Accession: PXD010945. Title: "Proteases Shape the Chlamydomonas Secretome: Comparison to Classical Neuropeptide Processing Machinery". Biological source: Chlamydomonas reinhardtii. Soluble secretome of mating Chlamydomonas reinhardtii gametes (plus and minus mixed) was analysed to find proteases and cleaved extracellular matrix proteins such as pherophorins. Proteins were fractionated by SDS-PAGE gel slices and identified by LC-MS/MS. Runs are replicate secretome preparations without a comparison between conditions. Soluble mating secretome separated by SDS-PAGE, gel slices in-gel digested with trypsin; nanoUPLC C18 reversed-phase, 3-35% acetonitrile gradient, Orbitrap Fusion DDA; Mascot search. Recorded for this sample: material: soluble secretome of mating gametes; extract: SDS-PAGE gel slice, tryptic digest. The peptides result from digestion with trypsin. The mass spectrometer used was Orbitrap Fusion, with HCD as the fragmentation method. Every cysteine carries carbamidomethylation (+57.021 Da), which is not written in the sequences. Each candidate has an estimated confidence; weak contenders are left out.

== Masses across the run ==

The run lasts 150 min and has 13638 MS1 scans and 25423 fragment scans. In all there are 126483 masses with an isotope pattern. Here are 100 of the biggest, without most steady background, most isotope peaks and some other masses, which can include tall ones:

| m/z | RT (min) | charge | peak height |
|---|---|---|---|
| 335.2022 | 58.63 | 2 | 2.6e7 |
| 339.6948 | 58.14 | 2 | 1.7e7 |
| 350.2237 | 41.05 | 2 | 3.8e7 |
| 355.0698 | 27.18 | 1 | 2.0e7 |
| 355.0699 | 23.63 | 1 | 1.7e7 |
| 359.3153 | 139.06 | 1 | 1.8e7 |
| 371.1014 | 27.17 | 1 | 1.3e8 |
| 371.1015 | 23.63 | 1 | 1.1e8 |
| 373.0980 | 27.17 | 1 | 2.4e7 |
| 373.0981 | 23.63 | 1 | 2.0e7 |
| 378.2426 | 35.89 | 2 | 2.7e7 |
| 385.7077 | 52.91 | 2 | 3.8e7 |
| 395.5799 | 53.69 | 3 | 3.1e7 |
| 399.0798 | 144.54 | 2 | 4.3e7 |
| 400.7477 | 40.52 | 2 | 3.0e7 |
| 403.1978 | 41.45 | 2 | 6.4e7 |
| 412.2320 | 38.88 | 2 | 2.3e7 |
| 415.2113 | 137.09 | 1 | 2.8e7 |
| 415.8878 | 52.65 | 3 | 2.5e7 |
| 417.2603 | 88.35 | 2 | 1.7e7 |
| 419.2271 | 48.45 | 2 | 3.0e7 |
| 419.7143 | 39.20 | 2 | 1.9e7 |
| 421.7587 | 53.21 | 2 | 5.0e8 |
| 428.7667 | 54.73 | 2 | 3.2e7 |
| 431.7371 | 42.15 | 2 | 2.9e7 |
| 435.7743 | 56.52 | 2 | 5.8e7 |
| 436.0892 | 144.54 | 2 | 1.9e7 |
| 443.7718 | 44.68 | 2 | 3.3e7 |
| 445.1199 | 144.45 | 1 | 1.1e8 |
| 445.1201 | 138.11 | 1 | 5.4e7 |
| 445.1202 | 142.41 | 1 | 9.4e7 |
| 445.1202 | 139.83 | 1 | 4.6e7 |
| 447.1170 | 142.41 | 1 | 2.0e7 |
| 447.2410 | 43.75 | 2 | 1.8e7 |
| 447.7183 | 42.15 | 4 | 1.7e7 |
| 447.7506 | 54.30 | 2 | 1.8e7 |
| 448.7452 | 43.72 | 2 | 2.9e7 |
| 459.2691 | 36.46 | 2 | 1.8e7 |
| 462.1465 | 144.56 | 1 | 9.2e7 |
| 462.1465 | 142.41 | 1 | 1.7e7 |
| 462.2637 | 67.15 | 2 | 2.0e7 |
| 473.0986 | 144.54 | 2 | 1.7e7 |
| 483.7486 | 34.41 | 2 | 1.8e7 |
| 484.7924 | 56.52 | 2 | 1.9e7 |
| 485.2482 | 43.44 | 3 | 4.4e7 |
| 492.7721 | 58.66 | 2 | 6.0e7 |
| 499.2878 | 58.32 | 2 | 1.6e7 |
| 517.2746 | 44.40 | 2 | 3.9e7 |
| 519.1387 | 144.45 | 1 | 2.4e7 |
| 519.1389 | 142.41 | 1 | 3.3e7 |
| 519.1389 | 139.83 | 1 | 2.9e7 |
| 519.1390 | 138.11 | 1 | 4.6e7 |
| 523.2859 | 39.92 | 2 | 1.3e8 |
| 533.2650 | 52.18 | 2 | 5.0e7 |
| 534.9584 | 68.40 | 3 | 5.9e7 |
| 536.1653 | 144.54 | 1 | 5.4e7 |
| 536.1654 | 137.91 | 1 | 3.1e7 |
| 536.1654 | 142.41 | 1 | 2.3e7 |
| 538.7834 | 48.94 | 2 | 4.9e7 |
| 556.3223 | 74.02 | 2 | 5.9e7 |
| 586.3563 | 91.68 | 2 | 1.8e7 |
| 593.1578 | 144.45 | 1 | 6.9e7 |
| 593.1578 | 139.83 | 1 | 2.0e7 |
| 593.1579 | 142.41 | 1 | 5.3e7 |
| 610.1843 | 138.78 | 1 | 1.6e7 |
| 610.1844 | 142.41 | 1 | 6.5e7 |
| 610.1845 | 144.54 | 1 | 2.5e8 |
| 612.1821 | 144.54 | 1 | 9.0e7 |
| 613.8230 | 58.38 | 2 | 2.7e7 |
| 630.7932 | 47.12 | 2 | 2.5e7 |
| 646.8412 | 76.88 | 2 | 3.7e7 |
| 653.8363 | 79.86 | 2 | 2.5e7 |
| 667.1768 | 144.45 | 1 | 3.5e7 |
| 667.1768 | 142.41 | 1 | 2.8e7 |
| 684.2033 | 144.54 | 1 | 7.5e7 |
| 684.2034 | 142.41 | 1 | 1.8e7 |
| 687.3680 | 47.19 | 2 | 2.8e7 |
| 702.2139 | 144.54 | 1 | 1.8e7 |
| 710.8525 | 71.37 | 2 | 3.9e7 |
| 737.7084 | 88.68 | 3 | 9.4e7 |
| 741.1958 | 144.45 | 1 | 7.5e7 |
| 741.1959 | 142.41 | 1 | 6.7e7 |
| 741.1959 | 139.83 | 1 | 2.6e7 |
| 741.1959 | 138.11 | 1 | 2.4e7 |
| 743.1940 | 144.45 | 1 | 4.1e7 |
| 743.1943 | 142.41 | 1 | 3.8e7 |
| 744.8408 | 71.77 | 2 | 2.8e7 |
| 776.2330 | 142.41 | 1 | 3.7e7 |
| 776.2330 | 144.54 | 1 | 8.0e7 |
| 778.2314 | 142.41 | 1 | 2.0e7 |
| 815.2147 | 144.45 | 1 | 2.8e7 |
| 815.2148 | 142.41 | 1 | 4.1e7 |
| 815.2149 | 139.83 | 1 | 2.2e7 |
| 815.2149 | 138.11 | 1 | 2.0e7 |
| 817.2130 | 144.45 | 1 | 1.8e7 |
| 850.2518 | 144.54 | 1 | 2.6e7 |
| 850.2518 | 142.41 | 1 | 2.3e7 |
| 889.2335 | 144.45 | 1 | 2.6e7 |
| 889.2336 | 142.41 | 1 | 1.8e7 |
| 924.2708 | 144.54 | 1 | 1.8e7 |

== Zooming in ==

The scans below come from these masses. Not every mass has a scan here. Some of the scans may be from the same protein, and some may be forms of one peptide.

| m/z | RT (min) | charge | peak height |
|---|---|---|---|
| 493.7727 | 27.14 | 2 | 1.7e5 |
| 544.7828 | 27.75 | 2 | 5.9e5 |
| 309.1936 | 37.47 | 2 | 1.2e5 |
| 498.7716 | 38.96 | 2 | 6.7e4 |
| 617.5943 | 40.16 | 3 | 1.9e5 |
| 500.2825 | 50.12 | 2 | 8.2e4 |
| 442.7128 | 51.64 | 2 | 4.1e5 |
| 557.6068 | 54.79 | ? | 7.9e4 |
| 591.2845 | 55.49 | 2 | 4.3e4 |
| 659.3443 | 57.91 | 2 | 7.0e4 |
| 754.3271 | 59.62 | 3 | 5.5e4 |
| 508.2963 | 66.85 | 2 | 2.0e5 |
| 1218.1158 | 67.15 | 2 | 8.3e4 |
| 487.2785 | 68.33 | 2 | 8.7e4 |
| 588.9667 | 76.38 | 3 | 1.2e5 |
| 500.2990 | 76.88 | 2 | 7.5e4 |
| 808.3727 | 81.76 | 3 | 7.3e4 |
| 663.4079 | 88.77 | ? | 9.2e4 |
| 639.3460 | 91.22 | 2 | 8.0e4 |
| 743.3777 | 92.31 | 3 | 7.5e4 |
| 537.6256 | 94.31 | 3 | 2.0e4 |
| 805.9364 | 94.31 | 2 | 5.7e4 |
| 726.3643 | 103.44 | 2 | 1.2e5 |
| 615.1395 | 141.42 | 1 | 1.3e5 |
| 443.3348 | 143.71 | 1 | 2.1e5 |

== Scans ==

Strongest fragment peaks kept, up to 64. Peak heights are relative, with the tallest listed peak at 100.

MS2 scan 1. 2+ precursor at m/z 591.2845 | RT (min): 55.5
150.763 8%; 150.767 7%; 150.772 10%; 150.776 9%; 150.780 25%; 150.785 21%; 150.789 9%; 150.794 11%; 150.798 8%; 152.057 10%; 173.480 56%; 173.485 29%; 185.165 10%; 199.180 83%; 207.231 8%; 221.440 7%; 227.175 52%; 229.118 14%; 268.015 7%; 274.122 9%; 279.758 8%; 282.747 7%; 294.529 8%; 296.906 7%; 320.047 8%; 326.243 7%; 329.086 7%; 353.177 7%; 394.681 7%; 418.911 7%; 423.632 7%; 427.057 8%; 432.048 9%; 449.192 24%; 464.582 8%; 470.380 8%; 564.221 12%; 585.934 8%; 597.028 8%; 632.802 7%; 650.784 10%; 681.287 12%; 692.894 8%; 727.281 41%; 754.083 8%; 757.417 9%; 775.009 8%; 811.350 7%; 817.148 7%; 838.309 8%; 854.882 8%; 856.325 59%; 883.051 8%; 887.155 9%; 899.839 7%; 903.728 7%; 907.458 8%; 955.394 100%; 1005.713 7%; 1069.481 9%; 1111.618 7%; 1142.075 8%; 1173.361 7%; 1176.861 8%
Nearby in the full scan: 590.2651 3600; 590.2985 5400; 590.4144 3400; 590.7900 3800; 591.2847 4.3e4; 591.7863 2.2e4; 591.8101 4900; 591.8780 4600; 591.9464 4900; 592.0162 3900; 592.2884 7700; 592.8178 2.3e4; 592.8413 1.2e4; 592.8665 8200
Labelled peaks: y3 +NCR 449.192, y4 +D 564.221, y5 +Y 727.281, y6 +E 856.325, y7 +V 955.394, b2 +LL 227.175, b3 +V 326.243, y6-H2O 838.309, a2 199.180, int(VE) 229.118
First choice: LLVEYDNCR - 99%
Protein: RuBisCO large subunit-binding protein subunit alpha, chloroplastic (Q42694)

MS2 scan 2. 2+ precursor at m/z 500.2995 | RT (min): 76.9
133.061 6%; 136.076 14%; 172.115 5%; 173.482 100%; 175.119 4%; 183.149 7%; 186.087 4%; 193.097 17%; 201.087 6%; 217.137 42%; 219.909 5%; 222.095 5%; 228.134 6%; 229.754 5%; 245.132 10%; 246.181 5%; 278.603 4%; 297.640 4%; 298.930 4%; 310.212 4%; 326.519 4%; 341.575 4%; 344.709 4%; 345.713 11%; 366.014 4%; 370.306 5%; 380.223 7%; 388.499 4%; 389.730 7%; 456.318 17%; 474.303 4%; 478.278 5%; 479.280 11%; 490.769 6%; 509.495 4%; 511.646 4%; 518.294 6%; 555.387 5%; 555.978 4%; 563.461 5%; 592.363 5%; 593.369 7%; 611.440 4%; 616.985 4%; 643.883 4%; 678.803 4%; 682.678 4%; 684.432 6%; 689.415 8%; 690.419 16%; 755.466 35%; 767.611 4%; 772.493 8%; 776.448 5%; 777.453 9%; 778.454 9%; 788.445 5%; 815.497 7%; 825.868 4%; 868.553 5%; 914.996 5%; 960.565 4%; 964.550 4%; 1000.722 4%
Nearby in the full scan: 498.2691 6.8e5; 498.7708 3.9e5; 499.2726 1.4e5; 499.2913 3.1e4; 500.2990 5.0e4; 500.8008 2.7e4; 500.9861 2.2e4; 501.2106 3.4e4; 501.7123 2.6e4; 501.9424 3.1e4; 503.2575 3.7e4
Labelled peaks: y2 +VK 246.181, y4 +PI 456.318, y5 +V 555.387, y6 +E 684.432, y7 +A 755.466, y8 +L 868.553, b2 +ML 245.132, a2 217.137, int(VPI) 310.212
First choice: MLAEVPIVK - 99%
Protein: CYTH domain-containing protein (CHLRE_16g662200v5, A0A2K3CTM8)

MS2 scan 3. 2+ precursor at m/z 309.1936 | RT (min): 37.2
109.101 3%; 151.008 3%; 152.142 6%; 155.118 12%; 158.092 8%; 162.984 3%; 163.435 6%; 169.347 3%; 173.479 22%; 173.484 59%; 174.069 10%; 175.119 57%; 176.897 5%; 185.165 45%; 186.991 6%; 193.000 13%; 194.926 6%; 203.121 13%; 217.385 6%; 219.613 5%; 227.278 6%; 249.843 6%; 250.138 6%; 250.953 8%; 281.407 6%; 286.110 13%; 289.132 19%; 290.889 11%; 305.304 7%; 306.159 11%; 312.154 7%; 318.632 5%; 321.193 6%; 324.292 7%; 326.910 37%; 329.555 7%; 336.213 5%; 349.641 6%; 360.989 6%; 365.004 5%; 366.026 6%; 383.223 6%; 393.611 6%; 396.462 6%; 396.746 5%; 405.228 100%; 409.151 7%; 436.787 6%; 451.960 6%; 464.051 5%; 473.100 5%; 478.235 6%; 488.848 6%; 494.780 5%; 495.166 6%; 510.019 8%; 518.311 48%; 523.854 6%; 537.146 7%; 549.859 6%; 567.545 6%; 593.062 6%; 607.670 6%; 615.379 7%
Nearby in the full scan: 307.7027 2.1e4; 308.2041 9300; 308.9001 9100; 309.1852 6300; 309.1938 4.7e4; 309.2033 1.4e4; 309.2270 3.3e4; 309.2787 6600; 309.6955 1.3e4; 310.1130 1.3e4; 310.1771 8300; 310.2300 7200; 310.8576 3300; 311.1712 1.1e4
Labelled peaks: no ion series assigned
First choice: unknown

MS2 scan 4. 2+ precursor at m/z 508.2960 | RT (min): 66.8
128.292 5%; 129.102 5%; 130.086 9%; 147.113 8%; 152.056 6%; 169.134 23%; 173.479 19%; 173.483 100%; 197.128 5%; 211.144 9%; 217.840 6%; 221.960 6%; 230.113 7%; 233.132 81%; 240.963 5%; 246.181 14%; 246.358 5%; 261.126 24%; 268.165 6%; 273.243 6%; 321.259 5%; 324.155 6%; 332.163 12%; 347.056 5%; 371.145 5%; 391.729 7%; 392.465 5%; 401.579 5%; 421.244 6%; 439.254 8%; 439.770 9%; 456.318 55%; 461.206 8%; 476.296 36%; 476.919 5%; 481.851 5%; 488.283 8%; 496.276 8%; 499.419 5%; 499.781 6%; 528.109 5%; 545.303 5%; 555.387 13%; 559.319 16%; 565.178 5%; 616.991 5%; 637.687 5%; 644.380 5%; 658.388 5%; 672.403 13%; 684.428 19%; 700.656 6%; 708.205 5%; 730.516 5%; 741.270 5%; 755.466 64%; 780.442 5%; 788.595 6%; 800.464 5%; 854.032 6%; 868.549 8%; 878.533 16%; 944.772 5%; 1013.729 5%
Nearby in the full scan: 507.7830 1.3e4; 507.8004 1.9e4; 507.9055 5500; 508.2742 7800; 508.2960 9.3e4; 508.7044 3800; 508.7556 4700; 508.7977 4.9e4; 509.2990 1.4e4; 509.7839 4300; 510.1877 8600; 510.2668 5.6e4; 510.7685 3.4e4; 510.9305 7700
Compared with scan 2, this peptide measures about 15.99 Da heavier. Recurring here: that scan's y2, y4, y5, y6, y7 and y8. Shifted by that mass: that scan's b2 to 261.126.
Labelled peaks: y1 +K 147.113, y2 +V 246.181, y4 +PI 456.318, y5 +V 555.387, y6 +E 684.428, y7 +A 755.466, y8 +L 868.549, b2 +M[Oxidation]L 261.126, b3 +A 332.163, b4 +E 461.206, y1-H2O 129.102, y1-NH3 130.086, b2-CH4SO 197.128, b3-CH4SO 268.165, b5-CH4SO 496.276, a2 233.132, p-CH4SO²⁺ 476.296, p-NH3²⁺ 499.781, int(PI) 211.144, int(EVPI) 439.254
First choice: M[Oxidation]LAEVPIVK - 99%
Protein: CYTH domain-containing protein (CHLRE_16g662200v5, A0A2K3CTM8)

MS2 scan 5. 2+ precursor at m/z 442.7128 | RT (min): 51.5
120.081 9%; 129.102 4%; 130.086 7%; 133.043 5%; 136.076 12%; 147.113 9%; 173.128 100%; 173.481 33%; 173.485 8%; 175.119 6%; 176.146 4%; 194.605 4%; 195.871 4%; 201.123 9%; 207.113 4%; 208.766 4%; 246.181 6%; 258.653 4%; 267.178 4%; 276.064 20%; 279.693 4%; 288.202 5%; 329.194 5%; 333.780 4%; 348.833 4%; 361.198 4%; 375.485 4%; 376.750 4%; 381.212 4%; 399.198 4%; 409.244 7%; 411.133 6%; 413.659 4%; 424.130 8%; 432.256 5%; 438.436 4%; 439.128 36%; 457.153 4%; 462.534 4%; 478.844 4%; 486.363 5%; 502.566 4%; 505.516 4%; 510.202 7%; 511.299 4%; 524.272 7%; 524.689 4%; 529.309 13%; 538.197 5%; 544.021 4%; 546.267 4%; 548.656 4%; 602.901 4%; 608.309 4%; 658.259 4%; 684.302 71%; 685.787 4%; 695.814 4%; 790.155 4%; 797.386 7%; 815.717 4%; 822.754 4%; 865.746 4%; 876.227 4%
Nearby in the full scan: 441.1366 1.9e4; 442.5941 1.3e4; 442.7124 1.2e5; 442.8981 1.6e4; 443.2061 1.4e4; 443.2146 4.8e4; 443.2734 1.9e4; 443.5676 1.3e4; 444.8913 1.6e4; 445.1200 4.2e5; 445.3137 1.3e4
Labelled peaks: y1 +K 147.113, y2 +V 246.181, y3 +Y 409.244, y4 +D 524.272, y5 +C 684.302, y6 +L 797.386, y6²⁺ 399.198, b2 +SL 201.123, y1-H2O 129.102, y1-NH3 130.086, a2 173.128, int(CD) 276.064, int(CDY) 439.128, int(CDYV) 538.197, imm. C(cam) 133.043, imm. Y 136.076
First choice: SLCDYVK - 99%
Protein: Serine/threonine-protein phosphatase (CHLRE_06g308350v5, A8IMP0)

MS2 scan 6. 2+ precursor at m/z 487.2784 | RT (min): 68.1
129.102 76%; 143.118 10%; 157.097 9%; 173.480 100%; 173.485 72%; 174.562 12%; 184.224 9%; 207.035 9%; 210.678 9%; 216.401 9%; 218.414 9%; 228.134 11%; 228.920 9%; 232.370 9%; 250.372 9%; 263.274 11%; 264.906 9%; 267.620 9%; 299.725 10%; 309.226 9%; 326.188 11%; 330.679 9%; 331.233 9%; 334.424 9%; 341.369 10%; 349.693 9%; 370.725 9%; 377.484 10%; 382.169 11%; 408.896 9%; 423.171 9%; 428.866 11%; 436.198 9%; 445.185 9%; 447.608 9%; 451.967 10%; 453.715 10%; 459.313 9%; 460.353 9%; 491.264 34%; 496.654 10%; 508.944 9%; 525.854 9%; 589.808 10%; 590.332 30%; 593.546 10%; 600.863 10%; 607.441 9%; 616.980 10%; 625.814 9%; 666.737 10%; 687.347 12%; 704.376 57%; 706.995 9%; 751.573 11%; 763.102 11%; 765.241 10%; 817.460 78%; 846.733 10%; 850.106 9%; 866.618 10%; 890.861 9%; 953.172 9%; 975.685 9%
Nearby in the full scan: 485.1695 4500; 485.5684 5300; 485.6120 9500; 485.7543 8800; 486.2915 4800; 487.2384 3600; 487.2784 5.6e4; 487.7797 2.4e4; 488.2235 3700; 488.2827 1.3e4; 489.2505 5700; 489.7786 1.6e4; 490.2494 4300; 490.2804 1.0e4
Labelled peaks: y3 +AIK 331.233, y4 +C 491.264, y5 +V 590.332, y6 +N 704.376, y7 +L 817.460, b2 +GV 157.097, y6-NH3 687.347, a2 129.102, int(NVCA) 445.185
First choice: GVLNVCAIK - 99%
Protein: RuBisCO large subunit-binding protein subunit alpha, chloroplastic (Q42694)

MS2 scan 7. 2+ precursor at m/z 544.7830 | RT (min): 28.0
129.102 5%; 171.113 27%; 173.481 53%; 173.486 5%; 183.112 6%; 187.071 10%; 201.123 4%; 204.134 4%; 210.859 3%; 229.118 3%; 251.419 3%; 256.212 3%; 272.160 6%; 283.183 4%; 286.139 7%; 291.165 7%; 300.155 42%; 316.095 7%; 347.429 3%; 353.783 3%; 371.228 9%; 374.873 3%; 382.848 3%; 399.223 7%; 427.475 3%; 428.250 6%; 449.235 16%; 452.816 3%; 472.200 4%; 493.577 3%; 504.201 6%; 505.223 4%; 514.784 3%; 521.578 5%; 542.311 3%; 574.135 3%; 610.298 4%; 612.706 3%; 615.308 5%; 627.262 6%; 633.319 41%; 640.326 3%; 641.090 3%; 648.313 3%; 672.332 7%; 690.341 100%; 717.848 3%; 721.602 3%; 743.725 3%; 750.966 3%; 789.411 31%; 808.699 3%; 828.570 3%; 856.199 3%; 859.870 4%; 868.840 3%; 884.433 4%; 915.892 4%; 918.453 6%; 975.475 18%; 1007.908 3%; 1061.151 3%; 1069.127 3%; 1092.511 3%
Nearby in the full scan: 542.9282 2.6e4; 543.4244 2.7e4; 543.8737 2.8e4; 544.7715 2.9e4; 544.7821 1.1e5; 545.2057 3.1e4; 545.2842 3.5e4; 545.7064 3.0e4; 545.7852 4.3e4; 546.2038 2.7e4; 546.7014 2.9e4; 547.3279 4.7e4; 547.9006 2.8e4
Labelled peaks: y2 +GK 204.134, y3 +S 291.165, y5 +GT 449.235, y7 +PS 633.319, y8 +G 690.341, y9 +V 789.411, y10 +E 918.453, y11 +G 975.475, b2 +LG 171.113, b3 +E 300.155, b4 +V 399.223, b7 +GPS 640.326, y1-H2O 129.102, y7-H2O 615.308, y8-H2O 672.332, a3 272.160, a4 371.228, int(GE) 187.071, int(EV-CO) 201.123, int(EV) 229.118, int(GEV) 286.139
First choice: LGEVGPSGTSGK - 99%
Protein: Pherophorin domain-containing protein (CHLRE_11g468359v5, A0A2K3D849)

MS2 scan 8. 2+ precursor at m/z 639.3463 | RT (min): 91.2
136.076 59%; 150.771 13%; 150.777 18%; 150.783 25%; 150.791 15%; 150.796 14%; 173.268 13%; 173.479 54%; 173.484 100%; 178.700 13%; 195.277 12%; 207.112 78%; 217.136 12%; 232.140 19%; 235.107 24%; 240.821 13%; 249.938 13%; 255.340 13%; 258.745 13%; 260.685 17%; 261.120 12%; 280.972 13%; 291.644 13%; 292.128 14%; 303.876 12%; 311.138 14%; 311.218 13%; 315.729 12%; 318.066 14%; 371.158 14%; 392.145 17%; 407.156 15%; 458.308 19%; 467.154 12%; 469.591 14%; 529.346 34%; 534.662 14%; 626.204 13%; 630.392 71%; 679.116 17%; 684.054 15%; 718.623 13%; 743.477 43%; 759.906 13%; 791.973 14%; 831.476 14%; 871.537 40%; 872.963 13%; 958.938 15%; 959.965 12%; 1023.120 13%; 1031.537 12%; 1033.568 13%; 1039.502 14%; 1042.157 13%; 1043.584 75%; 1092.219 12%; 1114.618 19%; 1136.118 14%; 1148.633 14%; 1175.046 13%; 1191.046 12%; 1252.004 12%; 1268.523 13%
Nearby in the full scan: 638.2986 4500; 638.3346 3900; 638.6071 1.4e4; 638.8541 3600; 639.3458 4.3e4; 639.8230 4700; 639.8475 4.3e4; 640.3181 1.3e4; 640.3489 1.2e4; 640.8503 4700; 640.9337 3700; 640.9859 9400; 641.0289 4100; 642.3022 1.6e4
Labelled peaks: y2 +GR 232.140, y4 +LI 458.308, y5 +A 529.346, y6 +T 630.392, y7 +L 743.477, y8 +Q 871.537, y10 +GD 1043.584, y11 +A 1114.618, b2 +YA 235.107, b3 +G 292.128, b4 +D 407.156, a2 207.112, imm. Y 136.076
First choice: YAGDQLTALIGR - 99%
Protein: Uncharacterized protein (CHLRE_08g366150v5, A0A2K3DGW4)

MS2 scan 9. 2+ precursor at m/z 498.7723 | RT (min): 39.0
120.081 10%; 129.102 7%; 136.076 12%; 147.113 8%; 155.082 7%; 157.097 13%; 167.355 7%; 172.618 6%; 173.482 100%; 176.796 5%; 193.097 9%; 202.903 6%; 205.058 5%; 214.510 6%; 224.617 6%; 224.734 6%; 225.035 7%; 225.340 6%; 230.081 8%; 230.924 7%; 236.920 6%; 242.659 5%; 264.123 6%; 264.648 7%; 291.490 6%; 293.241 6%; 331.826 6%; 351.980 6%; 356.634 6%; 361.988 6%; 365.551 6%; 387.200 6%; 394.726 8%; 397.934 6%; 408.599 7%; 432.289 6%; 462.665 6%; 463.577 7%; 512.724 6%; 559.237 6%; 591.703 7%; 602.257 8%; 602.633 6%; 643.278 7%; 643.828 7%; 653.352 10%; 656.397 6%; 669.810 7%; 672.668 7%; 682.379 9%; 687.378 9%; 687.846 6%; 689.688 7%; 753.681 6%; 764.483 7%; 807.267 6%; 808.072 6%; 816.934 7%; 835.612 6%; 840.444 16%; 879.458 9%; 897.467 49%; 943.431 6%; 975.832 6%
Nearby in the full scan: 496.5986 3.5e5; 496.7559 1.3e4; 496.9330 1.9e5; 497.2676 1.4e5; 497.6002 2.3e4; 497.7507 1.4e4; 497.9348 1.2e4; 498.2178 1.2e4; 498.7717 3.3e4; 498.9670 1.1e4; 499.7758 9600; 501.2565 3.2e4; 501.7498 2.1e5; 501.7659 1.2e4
Labelled peaks: y1 +K 147.113, y6 682.379, y8 +GT 840.444, y9 +G 897.467, b2 +VG 157.097, y9-H2O 879.458, a2 129.102, imm. Y 136.076
First choice: VGGTTTGYLK - 90%
Protein: C2 NT-type domain-containing protein (CHLRE_09g392655v5, A0A2K3DEA8)

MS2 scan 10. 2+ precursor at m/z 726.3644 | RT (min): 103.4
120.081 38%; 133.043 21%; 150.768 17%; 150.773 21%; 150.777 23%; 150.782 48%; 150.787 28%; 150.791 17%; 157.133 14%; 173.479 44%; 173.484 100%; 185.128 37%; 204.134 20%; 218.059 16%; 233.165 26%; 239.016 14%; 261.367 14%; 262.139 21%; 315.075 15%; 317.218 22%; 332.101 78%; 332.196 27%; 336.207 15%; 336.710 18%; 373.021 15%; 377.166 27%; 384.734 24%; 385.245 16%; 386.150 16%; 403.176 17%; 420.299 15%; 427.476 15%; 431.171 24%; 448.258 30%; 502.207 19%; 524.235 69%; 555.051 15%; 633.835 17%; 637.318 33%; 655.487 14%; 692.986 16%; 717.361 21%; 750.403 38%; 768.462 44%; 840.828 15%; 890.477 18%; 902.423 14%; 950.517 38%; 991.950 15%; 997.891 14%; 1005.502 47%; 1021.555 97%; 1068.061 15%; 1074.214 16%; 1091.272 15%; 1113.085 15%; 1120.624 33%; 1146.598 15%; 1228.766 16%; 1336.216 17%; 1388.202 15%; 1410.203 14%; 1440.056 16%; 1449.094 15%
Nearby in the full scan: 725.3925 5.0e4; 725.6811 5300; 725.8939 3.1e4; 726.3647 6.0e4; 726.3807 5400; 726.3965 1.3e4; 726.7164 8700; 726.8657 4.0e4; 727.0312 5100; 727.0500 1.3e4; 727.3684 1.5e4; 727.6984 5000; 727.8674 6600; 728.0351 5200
Labelled peaks: y2 +DK 262.139, y3 +D 377.166, y4 +F 524.235, y5 +I 637.318, y6 +L 750.403, y8 +SI 950.517, y9 +A 1021.555, y10 +V 1120.624, b2 +CG 218.059, b3 +N 332.101, b4 +V 431.171, b5 +A 502.207, b3-NH3 315.075, a1 133.043, a4 403.176, p-H2O²⁺ 717.361, int(ASIL) 385.245, imm. F 120.081
First choice: CGNVASILIFDDK - 99%
Protein: Serine/threonine-protein phosphatase (CHLRE_06g308350v5, A8IMP0)
Probable co-eluting peptide: IAFLDGNTAVMLGK/2 at m/z 725.39, with b2 185.128, y2 204.134, y3 317.218, b3 332.196, y4 448.258, y9 890.477, y10 1005.502

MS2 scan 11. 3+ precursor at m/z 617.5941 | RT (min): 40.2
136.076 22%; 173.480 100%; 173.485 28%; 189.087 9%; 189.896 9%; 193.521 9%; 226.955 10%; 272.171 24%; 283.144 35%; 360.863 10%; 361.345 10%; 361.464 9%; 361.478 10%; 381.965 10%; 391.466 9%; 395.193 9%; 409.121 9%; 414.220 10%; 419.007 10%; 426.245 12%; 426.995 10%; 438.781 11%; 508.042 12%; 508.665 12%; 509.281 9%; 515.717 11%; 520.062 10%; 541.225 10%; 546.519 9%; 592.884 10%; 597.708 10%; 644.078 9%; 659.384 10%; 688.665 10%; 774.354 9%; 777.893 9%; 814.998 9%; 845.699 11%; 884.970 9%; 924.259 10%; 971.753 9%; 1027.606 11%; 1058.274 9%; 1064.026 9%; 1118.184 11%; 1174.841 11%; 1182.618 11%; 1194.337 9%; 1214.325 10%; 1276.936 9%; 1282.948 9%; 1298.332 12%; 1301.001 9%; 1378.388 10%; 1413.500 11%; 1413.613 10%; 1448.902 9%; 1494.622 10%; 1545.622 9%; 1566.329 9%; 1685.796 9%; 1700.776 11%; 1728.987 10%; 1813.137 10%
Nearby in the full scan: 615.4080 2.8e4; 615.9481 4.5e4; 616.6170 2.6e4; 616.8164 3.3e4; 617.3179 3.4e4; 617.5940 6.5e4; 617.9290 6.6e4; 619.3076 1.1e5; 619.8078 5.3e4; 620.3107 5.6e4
Labelled peaks: y2 +PR 272.171, b4 541.225, y4-CH4SO 426.245, y7-CH4SO 774.354, a2 283.144, imm. Y 136.076
First choice: YFTETQENSNM[Oxidation]M[Oxidation]APR - 60% / none of these - 40%
Protein: Serine/threonine-protein phosphatase (CHLRE_06g308350v5, A8IMP0), if the peptide is right

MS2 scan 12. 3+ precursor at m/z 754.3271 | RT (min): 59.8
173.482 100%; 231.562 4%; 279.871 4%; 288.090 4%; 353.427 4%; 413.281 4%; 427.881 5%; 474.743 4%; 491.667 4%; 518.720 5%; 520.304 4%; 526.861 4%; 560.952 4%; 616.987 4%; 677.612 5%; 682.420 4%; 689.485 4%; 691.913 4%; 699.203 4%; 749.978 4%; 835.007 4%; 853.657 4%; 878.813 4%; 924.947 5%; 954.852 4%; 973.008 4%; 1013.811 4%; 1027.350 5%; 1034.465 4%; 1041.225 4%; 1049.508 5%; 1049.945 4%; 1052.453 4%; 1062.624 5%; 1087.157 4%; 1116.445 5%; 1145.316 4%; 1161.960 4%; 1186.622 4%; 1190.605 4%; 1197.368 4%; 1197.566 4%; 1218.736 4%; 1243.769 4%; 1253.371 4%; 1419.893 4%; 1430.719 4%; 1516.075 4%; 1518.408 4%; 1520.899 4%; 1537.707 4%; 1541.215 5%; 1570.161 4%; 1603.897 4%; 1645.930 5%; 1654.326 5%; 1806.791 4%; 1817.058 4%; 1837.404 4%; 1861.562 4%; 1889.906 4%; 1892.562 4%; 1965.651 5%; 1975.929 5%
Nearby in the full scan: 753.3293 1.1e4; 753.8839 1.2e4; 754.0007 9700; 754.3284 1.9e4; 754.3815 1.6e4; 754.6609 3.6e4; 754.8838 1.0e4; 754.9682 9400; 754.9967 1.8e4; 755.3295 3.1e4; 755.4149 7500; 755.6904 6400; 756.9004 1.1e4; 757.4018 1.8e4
Labelled peaks: no ion series assigned
First choice: no peptide assigned

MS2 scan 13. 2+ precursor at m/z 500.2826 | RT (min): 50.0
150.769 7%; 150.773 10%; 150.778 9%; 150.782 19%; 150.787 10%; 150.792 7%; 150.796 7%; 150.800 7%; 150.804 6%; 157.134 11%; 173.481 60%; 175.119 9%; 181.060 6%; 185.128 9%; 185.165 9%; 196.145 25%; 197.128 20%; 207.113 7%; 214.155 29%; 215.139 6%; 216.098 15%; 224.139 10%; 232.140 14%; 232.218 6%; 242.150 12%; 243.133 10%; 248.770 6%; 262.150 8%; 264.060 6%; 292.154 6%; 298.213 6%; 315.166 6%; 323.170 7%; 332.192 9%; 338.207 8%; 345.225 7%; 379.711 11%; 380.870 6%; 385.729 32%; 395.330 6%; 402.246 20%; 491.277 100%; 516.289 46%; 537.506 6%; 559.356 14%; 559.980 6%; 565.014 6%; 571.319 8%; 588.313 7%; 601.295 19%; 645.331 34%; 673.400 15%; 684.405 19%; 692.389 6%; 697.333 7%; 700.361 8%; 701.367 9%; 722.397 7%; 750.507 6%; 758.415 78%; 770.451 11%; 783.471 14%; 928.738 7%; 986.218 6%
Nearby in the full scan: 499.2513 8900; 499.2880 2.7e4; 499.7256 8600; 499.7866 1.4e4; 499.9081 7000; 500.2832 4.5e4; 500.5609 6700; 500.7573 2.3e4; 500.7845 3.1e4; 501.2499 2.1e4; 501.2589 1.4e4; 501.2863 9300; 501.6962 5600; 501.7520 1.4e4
Labelled peaks: y1 +R 175.119, y2 +G 232.140, y3 +I 345.225, y4 +G 402.246, y5 +N 516.289, y6 +E 645.331, y6²⁺ 323.170, y7 +L 758.415, y7²⁺ 379.711, b2 +QI 242.150, b2-H2O 224.139, b3-NH3 338.207, a2 214.155, p-H2O²⁺ 491.277, int(LE-CO) 215.139, int(LE) 243.133
First choice: QILENGIGR - 99%
Protein: CYTH domain-containing protein (CHLRE_16g662200v5, A0A2K3CTM8)

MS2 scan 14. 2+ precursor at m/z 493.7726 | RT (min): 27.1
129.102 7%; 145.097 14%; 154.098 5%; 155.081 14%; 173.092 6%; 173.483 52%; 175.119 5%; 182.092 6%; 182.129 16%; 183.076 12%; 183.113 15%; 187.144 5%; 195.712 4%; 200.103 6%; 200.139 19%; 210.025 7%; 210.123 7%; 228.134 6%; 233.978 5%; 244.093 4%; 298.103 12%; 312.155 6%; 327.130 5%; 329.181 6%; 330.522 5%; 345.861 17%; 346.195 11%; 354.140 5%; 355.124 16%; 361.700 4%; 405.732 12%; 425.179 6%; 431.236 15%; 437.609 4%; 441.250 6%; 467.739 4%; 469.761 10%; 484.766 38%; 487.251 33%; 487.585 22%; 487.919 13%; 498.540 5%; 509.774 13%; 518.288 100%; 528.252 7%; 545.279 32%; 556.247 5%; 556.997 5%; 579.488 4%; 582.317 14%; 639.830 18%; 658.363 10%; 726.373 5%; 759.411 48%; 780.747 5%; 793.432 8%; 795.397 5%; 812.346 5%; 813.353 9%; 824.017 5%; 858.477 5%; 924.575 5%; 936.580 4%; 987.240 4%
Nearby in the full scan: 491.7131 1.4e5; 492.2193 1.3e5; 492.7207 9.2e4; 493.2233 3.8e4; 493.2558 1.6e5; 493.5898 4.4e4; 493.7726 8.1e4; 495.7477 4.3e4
Labelled peaks: y1 +R 175.119, y4 +GQA 431.236, y5 +N 545.279, y6 +L 658.363, y7 +T 759.411, y8 +V 858.477, b2 +QV 228.134, b3 +T 329.181, y5-NH3 528.252, b2-H2O 210.123, b3-NH3 312.155, b8-NH3 795.397, a2 200.139, p-H2O²⁺ 484.766
First choice: QVTLNGQAR - 99%
Protein: Pherophorin domain-containing protein (CHLRE_11g468359v5, A0A2K3D849)

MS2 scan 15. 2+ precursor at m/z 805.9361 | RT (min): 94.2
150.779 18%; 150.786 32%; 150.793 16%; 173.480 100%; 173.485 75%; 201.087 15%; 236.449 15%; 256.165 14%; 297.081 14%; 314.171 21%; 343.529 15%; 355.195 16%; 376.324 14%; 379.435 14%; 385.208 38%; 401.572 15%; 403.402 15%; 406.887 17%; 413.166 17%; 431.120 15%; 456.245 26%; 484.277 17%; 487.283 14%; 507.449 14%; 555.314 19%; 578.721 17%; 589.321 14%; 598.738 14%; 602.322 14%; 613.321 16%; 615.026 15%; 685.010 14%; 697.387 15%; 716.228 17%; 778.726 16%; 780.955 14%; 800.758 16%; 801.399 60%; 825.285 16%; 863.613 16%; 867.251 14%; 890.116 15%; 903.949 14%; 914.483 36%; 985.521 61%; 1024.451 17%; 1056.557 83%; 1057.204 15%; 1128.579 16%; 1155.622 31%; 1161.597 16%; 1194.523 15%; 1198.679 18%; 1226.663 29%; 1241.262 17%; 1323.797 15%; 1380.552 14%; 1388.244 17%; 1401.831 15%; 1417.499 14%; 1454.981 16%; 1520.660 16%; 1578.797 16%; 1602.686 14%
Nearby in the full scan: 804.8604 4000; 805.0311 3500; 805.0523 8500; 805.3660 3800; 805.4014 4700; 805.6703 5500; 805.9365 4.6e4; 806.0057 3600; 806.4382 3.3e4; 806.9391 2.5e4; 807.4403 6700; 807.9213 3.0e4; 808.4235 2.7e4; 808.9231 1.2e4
Labelled peaks: y5 589.321, y7 +PD 801.399, y8 +L 914.483, y9 +A 985.521, y10 +A 1056.557, y11 +V 1155.622, y12 +A 1226.663, b2 +AE 201.087, b3 +L 314.171, b4 +A 385.208, b5 +A 456.245, b6 +V 555.314, b8 +AA 697.387, int(LAA) 256.165, int(PDAE) 413.166
First choice: AELAAVAALPDAELEK - 99%
Protein: Alanine--tRNA ligase (CHLRE_02g143200v5, A0A2K3E3Y9)

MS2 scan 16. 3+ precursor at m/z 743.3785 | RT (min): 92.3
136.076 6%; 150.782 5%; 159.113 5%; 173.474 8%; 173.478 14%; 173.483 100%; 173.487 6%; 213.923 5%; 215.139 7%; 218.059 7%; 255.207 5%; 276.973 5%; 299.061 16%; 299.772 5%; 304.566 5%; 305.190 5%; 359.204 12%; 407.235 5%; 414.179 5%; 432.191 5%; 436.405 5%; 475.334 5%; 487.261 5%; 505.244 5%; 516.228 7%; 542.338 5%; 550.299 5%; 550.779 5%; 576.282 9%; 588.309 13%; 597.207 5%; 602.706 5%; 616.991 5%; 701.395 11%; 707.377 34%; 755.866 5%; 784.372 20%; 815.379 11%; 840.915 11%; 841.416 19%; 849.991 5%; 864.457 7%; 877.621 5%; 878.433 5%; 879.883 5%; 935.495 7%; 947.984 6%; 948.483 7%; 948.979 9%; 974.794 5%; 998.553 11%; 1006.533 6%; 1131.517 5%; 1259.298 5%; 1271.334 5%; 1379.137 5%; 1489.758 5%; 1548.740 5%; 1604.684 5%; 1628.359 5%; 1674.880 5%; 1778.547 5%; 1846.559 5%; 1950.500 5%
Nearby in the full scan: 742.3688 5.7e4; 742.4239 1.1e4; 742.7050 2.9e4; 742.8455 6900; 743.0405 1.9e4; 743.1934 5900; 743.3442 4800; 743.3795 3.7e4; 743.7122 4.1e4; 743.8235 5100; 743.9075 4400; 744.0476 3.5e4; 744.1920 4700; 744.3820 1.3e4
Labelled peaks: y3 +PSR 359.204, y4 +Q 487.261, y5 +T 588.309, y6 +L 701.395, y7 +Y 864.457, y8 +A 935.495, y9 +A 1006.533, y14²⁺ 707.377, b5 516.228, b8 +AEV 815.379, imm. Y 136.076
First choice: ASEVEAEVPPAAAAAYLTQPSR - 90%
Protein: CYTH domain-containing protein (CHLRE_16g662200v5, A0A2K3CTM8)

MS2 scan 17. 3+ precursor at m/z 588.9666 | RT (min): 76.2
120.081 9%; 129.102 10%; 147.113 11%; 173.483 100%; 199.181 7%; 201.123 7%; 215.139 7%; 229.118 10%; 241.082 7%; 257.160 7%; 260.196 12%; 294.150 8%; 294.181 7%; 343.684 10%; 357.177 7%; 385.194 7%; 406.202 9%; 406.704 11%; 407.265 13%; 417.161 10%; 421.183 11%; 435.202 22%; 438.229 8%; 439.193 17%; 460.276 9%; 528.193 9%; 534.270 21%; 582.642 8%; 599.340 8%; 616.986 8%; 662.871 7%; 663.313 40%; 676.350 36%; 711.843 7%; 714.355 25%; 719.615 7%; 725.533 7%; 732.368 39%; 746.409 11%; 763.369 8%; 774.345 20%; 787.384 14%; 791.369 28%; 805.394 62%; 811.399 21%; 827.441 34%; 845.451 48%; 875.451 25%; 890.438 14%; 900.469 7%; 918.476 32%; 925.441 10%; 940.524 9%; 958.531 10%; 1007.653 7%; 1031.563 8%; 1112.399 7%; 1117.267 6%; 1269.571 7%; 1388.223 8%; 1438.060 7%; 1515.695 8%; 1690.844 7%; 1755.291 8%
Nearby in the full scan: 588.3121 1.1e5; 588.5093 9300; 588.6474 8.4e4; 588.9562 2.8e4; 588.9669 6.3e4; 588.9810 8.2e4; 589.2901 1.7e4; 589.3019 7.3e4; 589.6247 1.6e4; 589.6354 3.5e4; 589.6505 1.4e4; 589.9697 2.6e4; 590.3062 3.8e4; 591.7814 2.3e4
Labelled peaks: y1 +K 147.113, y3 +CQ 435.202, y4 +V 534.270, y5 +E 663.313, y6 +Q 791.369, y7 +V 890.438, b2 +LD 229.118, b5 +KIE 599.340, b6 +F 746.409, b7 +E 875.451, b7²⁺ 438.229, y1-H2O 129.102, y2-H2O 257.160, y6-NH3 774.345, a2 201.123, int(EVQ) 357.177, imm. F 120.081
First choice: LDKIEFEVQEVCQK - 99%
Protein: Pherophorin domain-containing protein (CHLRE_11g468359v5, A0A2K3D849)

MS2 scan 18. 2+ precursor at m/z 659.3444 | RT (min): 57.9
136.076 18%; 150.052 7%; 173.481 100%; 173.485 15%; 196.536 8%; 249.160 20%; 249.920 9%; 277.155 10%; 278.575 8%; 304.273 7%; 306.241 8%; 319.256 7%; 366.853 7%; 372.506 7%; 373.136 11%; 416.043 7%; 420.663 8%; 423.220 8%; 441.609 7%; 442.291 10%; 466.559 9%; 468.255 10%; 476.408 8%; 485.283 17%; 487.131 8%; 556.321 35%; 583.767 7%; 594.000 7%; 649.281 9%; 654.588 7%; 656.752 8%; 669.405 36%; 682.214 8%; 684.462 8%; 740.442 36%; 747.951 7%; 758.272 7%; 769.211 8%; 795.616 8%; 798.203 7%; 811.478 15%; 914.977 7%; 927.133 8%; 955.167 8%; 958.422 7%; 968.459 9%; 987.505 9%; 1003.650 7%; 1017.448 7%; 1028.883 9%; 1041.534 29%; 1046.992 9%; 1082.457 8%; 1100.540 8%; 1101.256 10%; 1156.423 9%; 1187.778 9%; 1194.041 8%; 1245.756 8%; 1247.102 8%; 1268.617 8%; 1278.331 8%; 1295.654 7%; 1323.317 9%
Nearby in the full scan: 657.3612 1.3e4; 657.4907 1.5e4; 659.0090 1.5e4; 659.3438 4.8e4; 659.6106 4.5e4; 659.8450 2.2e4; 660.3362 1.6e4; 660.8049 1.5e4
Labelled peaks: y4 485.283, y5 +A 556.321, y6 +I 669.405, y7 +A 740.442, y8 +A 811.478, y10 +DD 1041.534, b2 +IY 277.155, b6 649.281, y4-NH3 468.255, a2 249.160, int(DDAA) 373.136, imm. Y 136.076
First choice: IYDDAAIAPVNR - 99%
Protein: CR019 protein (CHLRE_03g170450v5, Q84X78)

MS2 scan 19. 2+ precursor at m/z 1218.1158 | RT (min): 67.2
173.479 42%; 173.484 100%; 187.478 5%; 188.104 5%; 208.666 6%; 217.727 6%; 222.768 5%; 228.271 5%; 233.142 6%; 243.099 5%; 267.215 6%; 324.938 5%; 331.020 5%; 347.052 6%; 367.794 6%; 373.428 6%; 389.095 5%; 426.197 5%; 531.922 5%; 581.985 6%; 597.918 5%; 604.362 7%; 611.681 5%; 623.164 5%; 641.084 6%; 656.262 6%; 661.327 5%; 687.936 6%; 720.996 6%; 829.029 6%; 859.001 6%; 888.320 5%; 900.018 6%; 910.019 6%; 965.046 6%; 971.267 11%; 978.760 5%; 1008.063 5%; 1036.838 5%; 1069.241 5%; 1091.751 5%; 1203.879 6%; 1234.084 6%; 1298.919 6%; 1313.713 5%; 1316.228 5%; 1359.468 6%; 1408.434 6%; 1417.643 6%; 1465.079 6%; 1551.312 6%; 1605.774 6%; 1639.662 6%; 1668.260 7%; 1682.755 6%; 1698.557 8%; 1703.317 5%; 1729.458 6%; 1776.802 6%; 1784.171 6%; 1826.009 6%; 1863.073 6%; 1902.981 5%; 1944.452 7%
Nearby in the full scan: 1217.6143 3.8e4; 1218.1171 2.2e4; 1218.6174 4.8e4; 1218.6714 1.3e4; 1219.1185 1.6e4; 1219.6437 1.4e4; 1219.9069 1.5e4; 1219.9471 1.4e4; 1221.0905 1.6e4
Labelled peaks: no ion series assigned
First choice: no peptide assigned

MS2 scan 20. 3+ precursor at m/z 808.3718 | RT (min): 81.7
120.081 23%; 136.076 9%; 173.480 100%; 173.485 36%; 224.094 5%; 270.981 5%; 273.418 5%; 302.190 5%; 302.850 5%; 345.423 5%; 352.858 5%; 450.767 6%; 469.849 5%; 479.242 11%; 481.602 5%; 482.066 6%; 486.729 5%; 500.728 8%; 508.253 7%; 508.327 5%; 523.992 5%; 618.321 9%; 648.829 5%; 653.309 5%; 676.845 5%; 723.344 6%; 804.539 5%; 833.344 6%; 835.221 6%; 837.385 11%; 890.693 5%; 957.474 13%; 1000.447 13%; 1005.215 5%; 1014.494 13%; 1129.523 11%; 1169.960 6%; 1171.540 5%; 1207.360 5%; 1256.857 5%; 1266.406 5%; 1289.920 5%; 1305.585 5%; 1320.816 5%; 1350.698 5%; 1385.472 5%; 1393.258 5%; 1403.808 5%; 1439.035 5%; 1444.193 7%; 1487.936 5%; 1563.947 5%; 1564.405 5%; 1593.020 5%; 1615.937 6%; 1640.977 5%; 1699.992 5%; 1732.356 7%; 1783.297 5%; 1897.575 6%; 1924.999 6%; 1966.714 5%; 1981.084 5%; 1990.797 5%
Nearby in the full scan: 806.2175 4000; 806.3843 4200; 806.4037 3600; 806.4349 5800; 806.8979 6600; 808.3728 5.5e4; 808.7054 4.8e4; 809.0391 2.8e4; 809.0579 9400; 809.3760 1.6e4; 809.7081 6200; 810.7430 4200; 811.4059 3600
Labelled peaks: y5 618.321, y8 +PNQ 957.474, y8²⁺ 479.242, y9 +G 1014.494, y10 +D 1129.523, b7 723.344, b8 +N 837.385, b9 +Y 1000.447, b9²⁺ 500.728, imm. F 120.081, imm. Y 136.076
First choice: LDSHAQANYFFDGPNQELNSR - 90%
Protein: CYTH domain-containing protein (CHLRE_16g662200v5, A0A2K3CTM8)

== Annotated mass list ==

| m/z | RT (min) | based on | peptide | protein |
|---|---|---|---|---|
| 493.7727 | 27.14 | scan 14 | QVTLNGQAR | Pherophorin domain-containing protein (A0A2K3D849) |
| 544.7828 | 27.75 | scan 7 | LGEVGPSGTSGK | Pherophorin domain-containing protein (A0A2K3D849) |
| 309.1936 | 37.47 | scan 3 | no label | - |
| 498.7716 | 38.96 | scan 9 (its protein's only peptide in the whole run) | VGGTTTGYLK | C2 NT-type domain-containing protein (A0A2K3DEA8) (rests on one peptide) |
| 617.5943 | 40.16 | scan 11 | YFTETQENSNM[Oxidation]M[Oxidation]APR (uncertain) | Serine/threonine-protein phosphatase (A8IMP0), if the peptide is right |
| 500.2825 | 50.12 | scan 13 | QILENGIGR | CYTH domain-containing protein (A0A2K3CTM8) |
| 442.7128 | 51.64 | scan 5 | SLCDYVK | Serine/threonine-protein phosphatase (A8IMP0) |
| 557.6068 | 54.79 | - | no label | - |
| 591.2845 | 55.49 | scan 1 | LLVEYDNCR | RuBisCO large subunit-binding protein subunit alpha, chloroplastic (Q42694) |
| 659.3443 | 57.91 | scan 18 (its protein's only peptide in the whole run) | IYDDAAIAPVNR | CR019 protein (Q84X78) (rests on one peptide) |
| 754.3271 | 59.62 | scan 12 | no label | - |
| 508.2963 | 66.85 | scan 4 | M[Oxidation]LAEVPIVK | CYTH domain-containing protein (A0A2K3CTM8) |
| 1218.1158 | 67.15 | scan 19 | no label | - |
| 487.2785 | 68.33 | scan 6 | GVLNVCAIK | RuBisCO large subunit-binding protein subunit alpha, chloroplastic (Q42694) |
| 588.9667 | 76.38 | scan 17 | LDKIEFEVQEVCQK | Pherophorin domain-containing protein (A0A2K3D849) |
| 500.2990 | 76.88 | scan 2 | MLAEVPIVK | CYTH domain-containing protein (A0A2K3CTM8) |
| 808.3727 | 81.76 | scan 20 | LDSHAQANYFFDGPNQELNSR | CYTH domain-containing protein (A0A2K3CTM8) |
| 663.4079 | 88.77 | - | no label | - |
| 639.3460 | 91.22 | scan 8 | YAGDQLTALIGR | Uncharacterized protein (A0A2K3DGW4) |
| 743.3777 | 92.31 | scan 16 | ASEVEAEVPPAAAAAYLTQPSR | CYTH domain-containing protein (A0A2K3CTM8) |
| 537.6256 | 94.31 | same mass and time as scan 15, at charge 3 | AELAAVAALPDAELEK | Alanine--tRNA ligase (A0A2K3E3Y9) |
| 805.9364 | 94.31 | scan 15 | AELAAVAALPDAELEK | Alanine--tRNA ligase (A0A2K3E3Y9) |
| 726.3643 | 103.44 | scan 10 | CGNVASILIFDDK | Serine/threonine-protein phosphatase (A8IMP0) |
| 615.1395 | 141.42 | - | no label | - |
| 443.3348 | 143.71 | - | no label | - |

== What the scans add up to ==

- Scans 1 and 6: 2 peptides of RuBisCO large subunit-binding protein subunit alpha, chloroplastic (Q42694). These scans cover residues 244-252 and 302-310 of its 580 residues.
- Scans 2, 4, 13, 16 and 20: 4 peptides of CYTH domain-containing protein (CHLRE_16g662200v5, A0A2K3CTM8). These scans cover residues 105-125 and 148-187 of its 275 residues.
- Scans 5 and 10: 2 peptides of Serine/threonine-protein phosphatase (CHLRE_06g308350v5, A8IMP0). These scans cover residues 27-33 and 267-279 of its 307 residues. Scan 11 may belong here too.
- Scans 7, 14 and 17: 3 peptides of Pherophorin domain-containing protein (CHLRE_11g468359v5, A0A2K3D849). These scans cover residues 64-75, 103-116 and 120-128 of its 704 residues.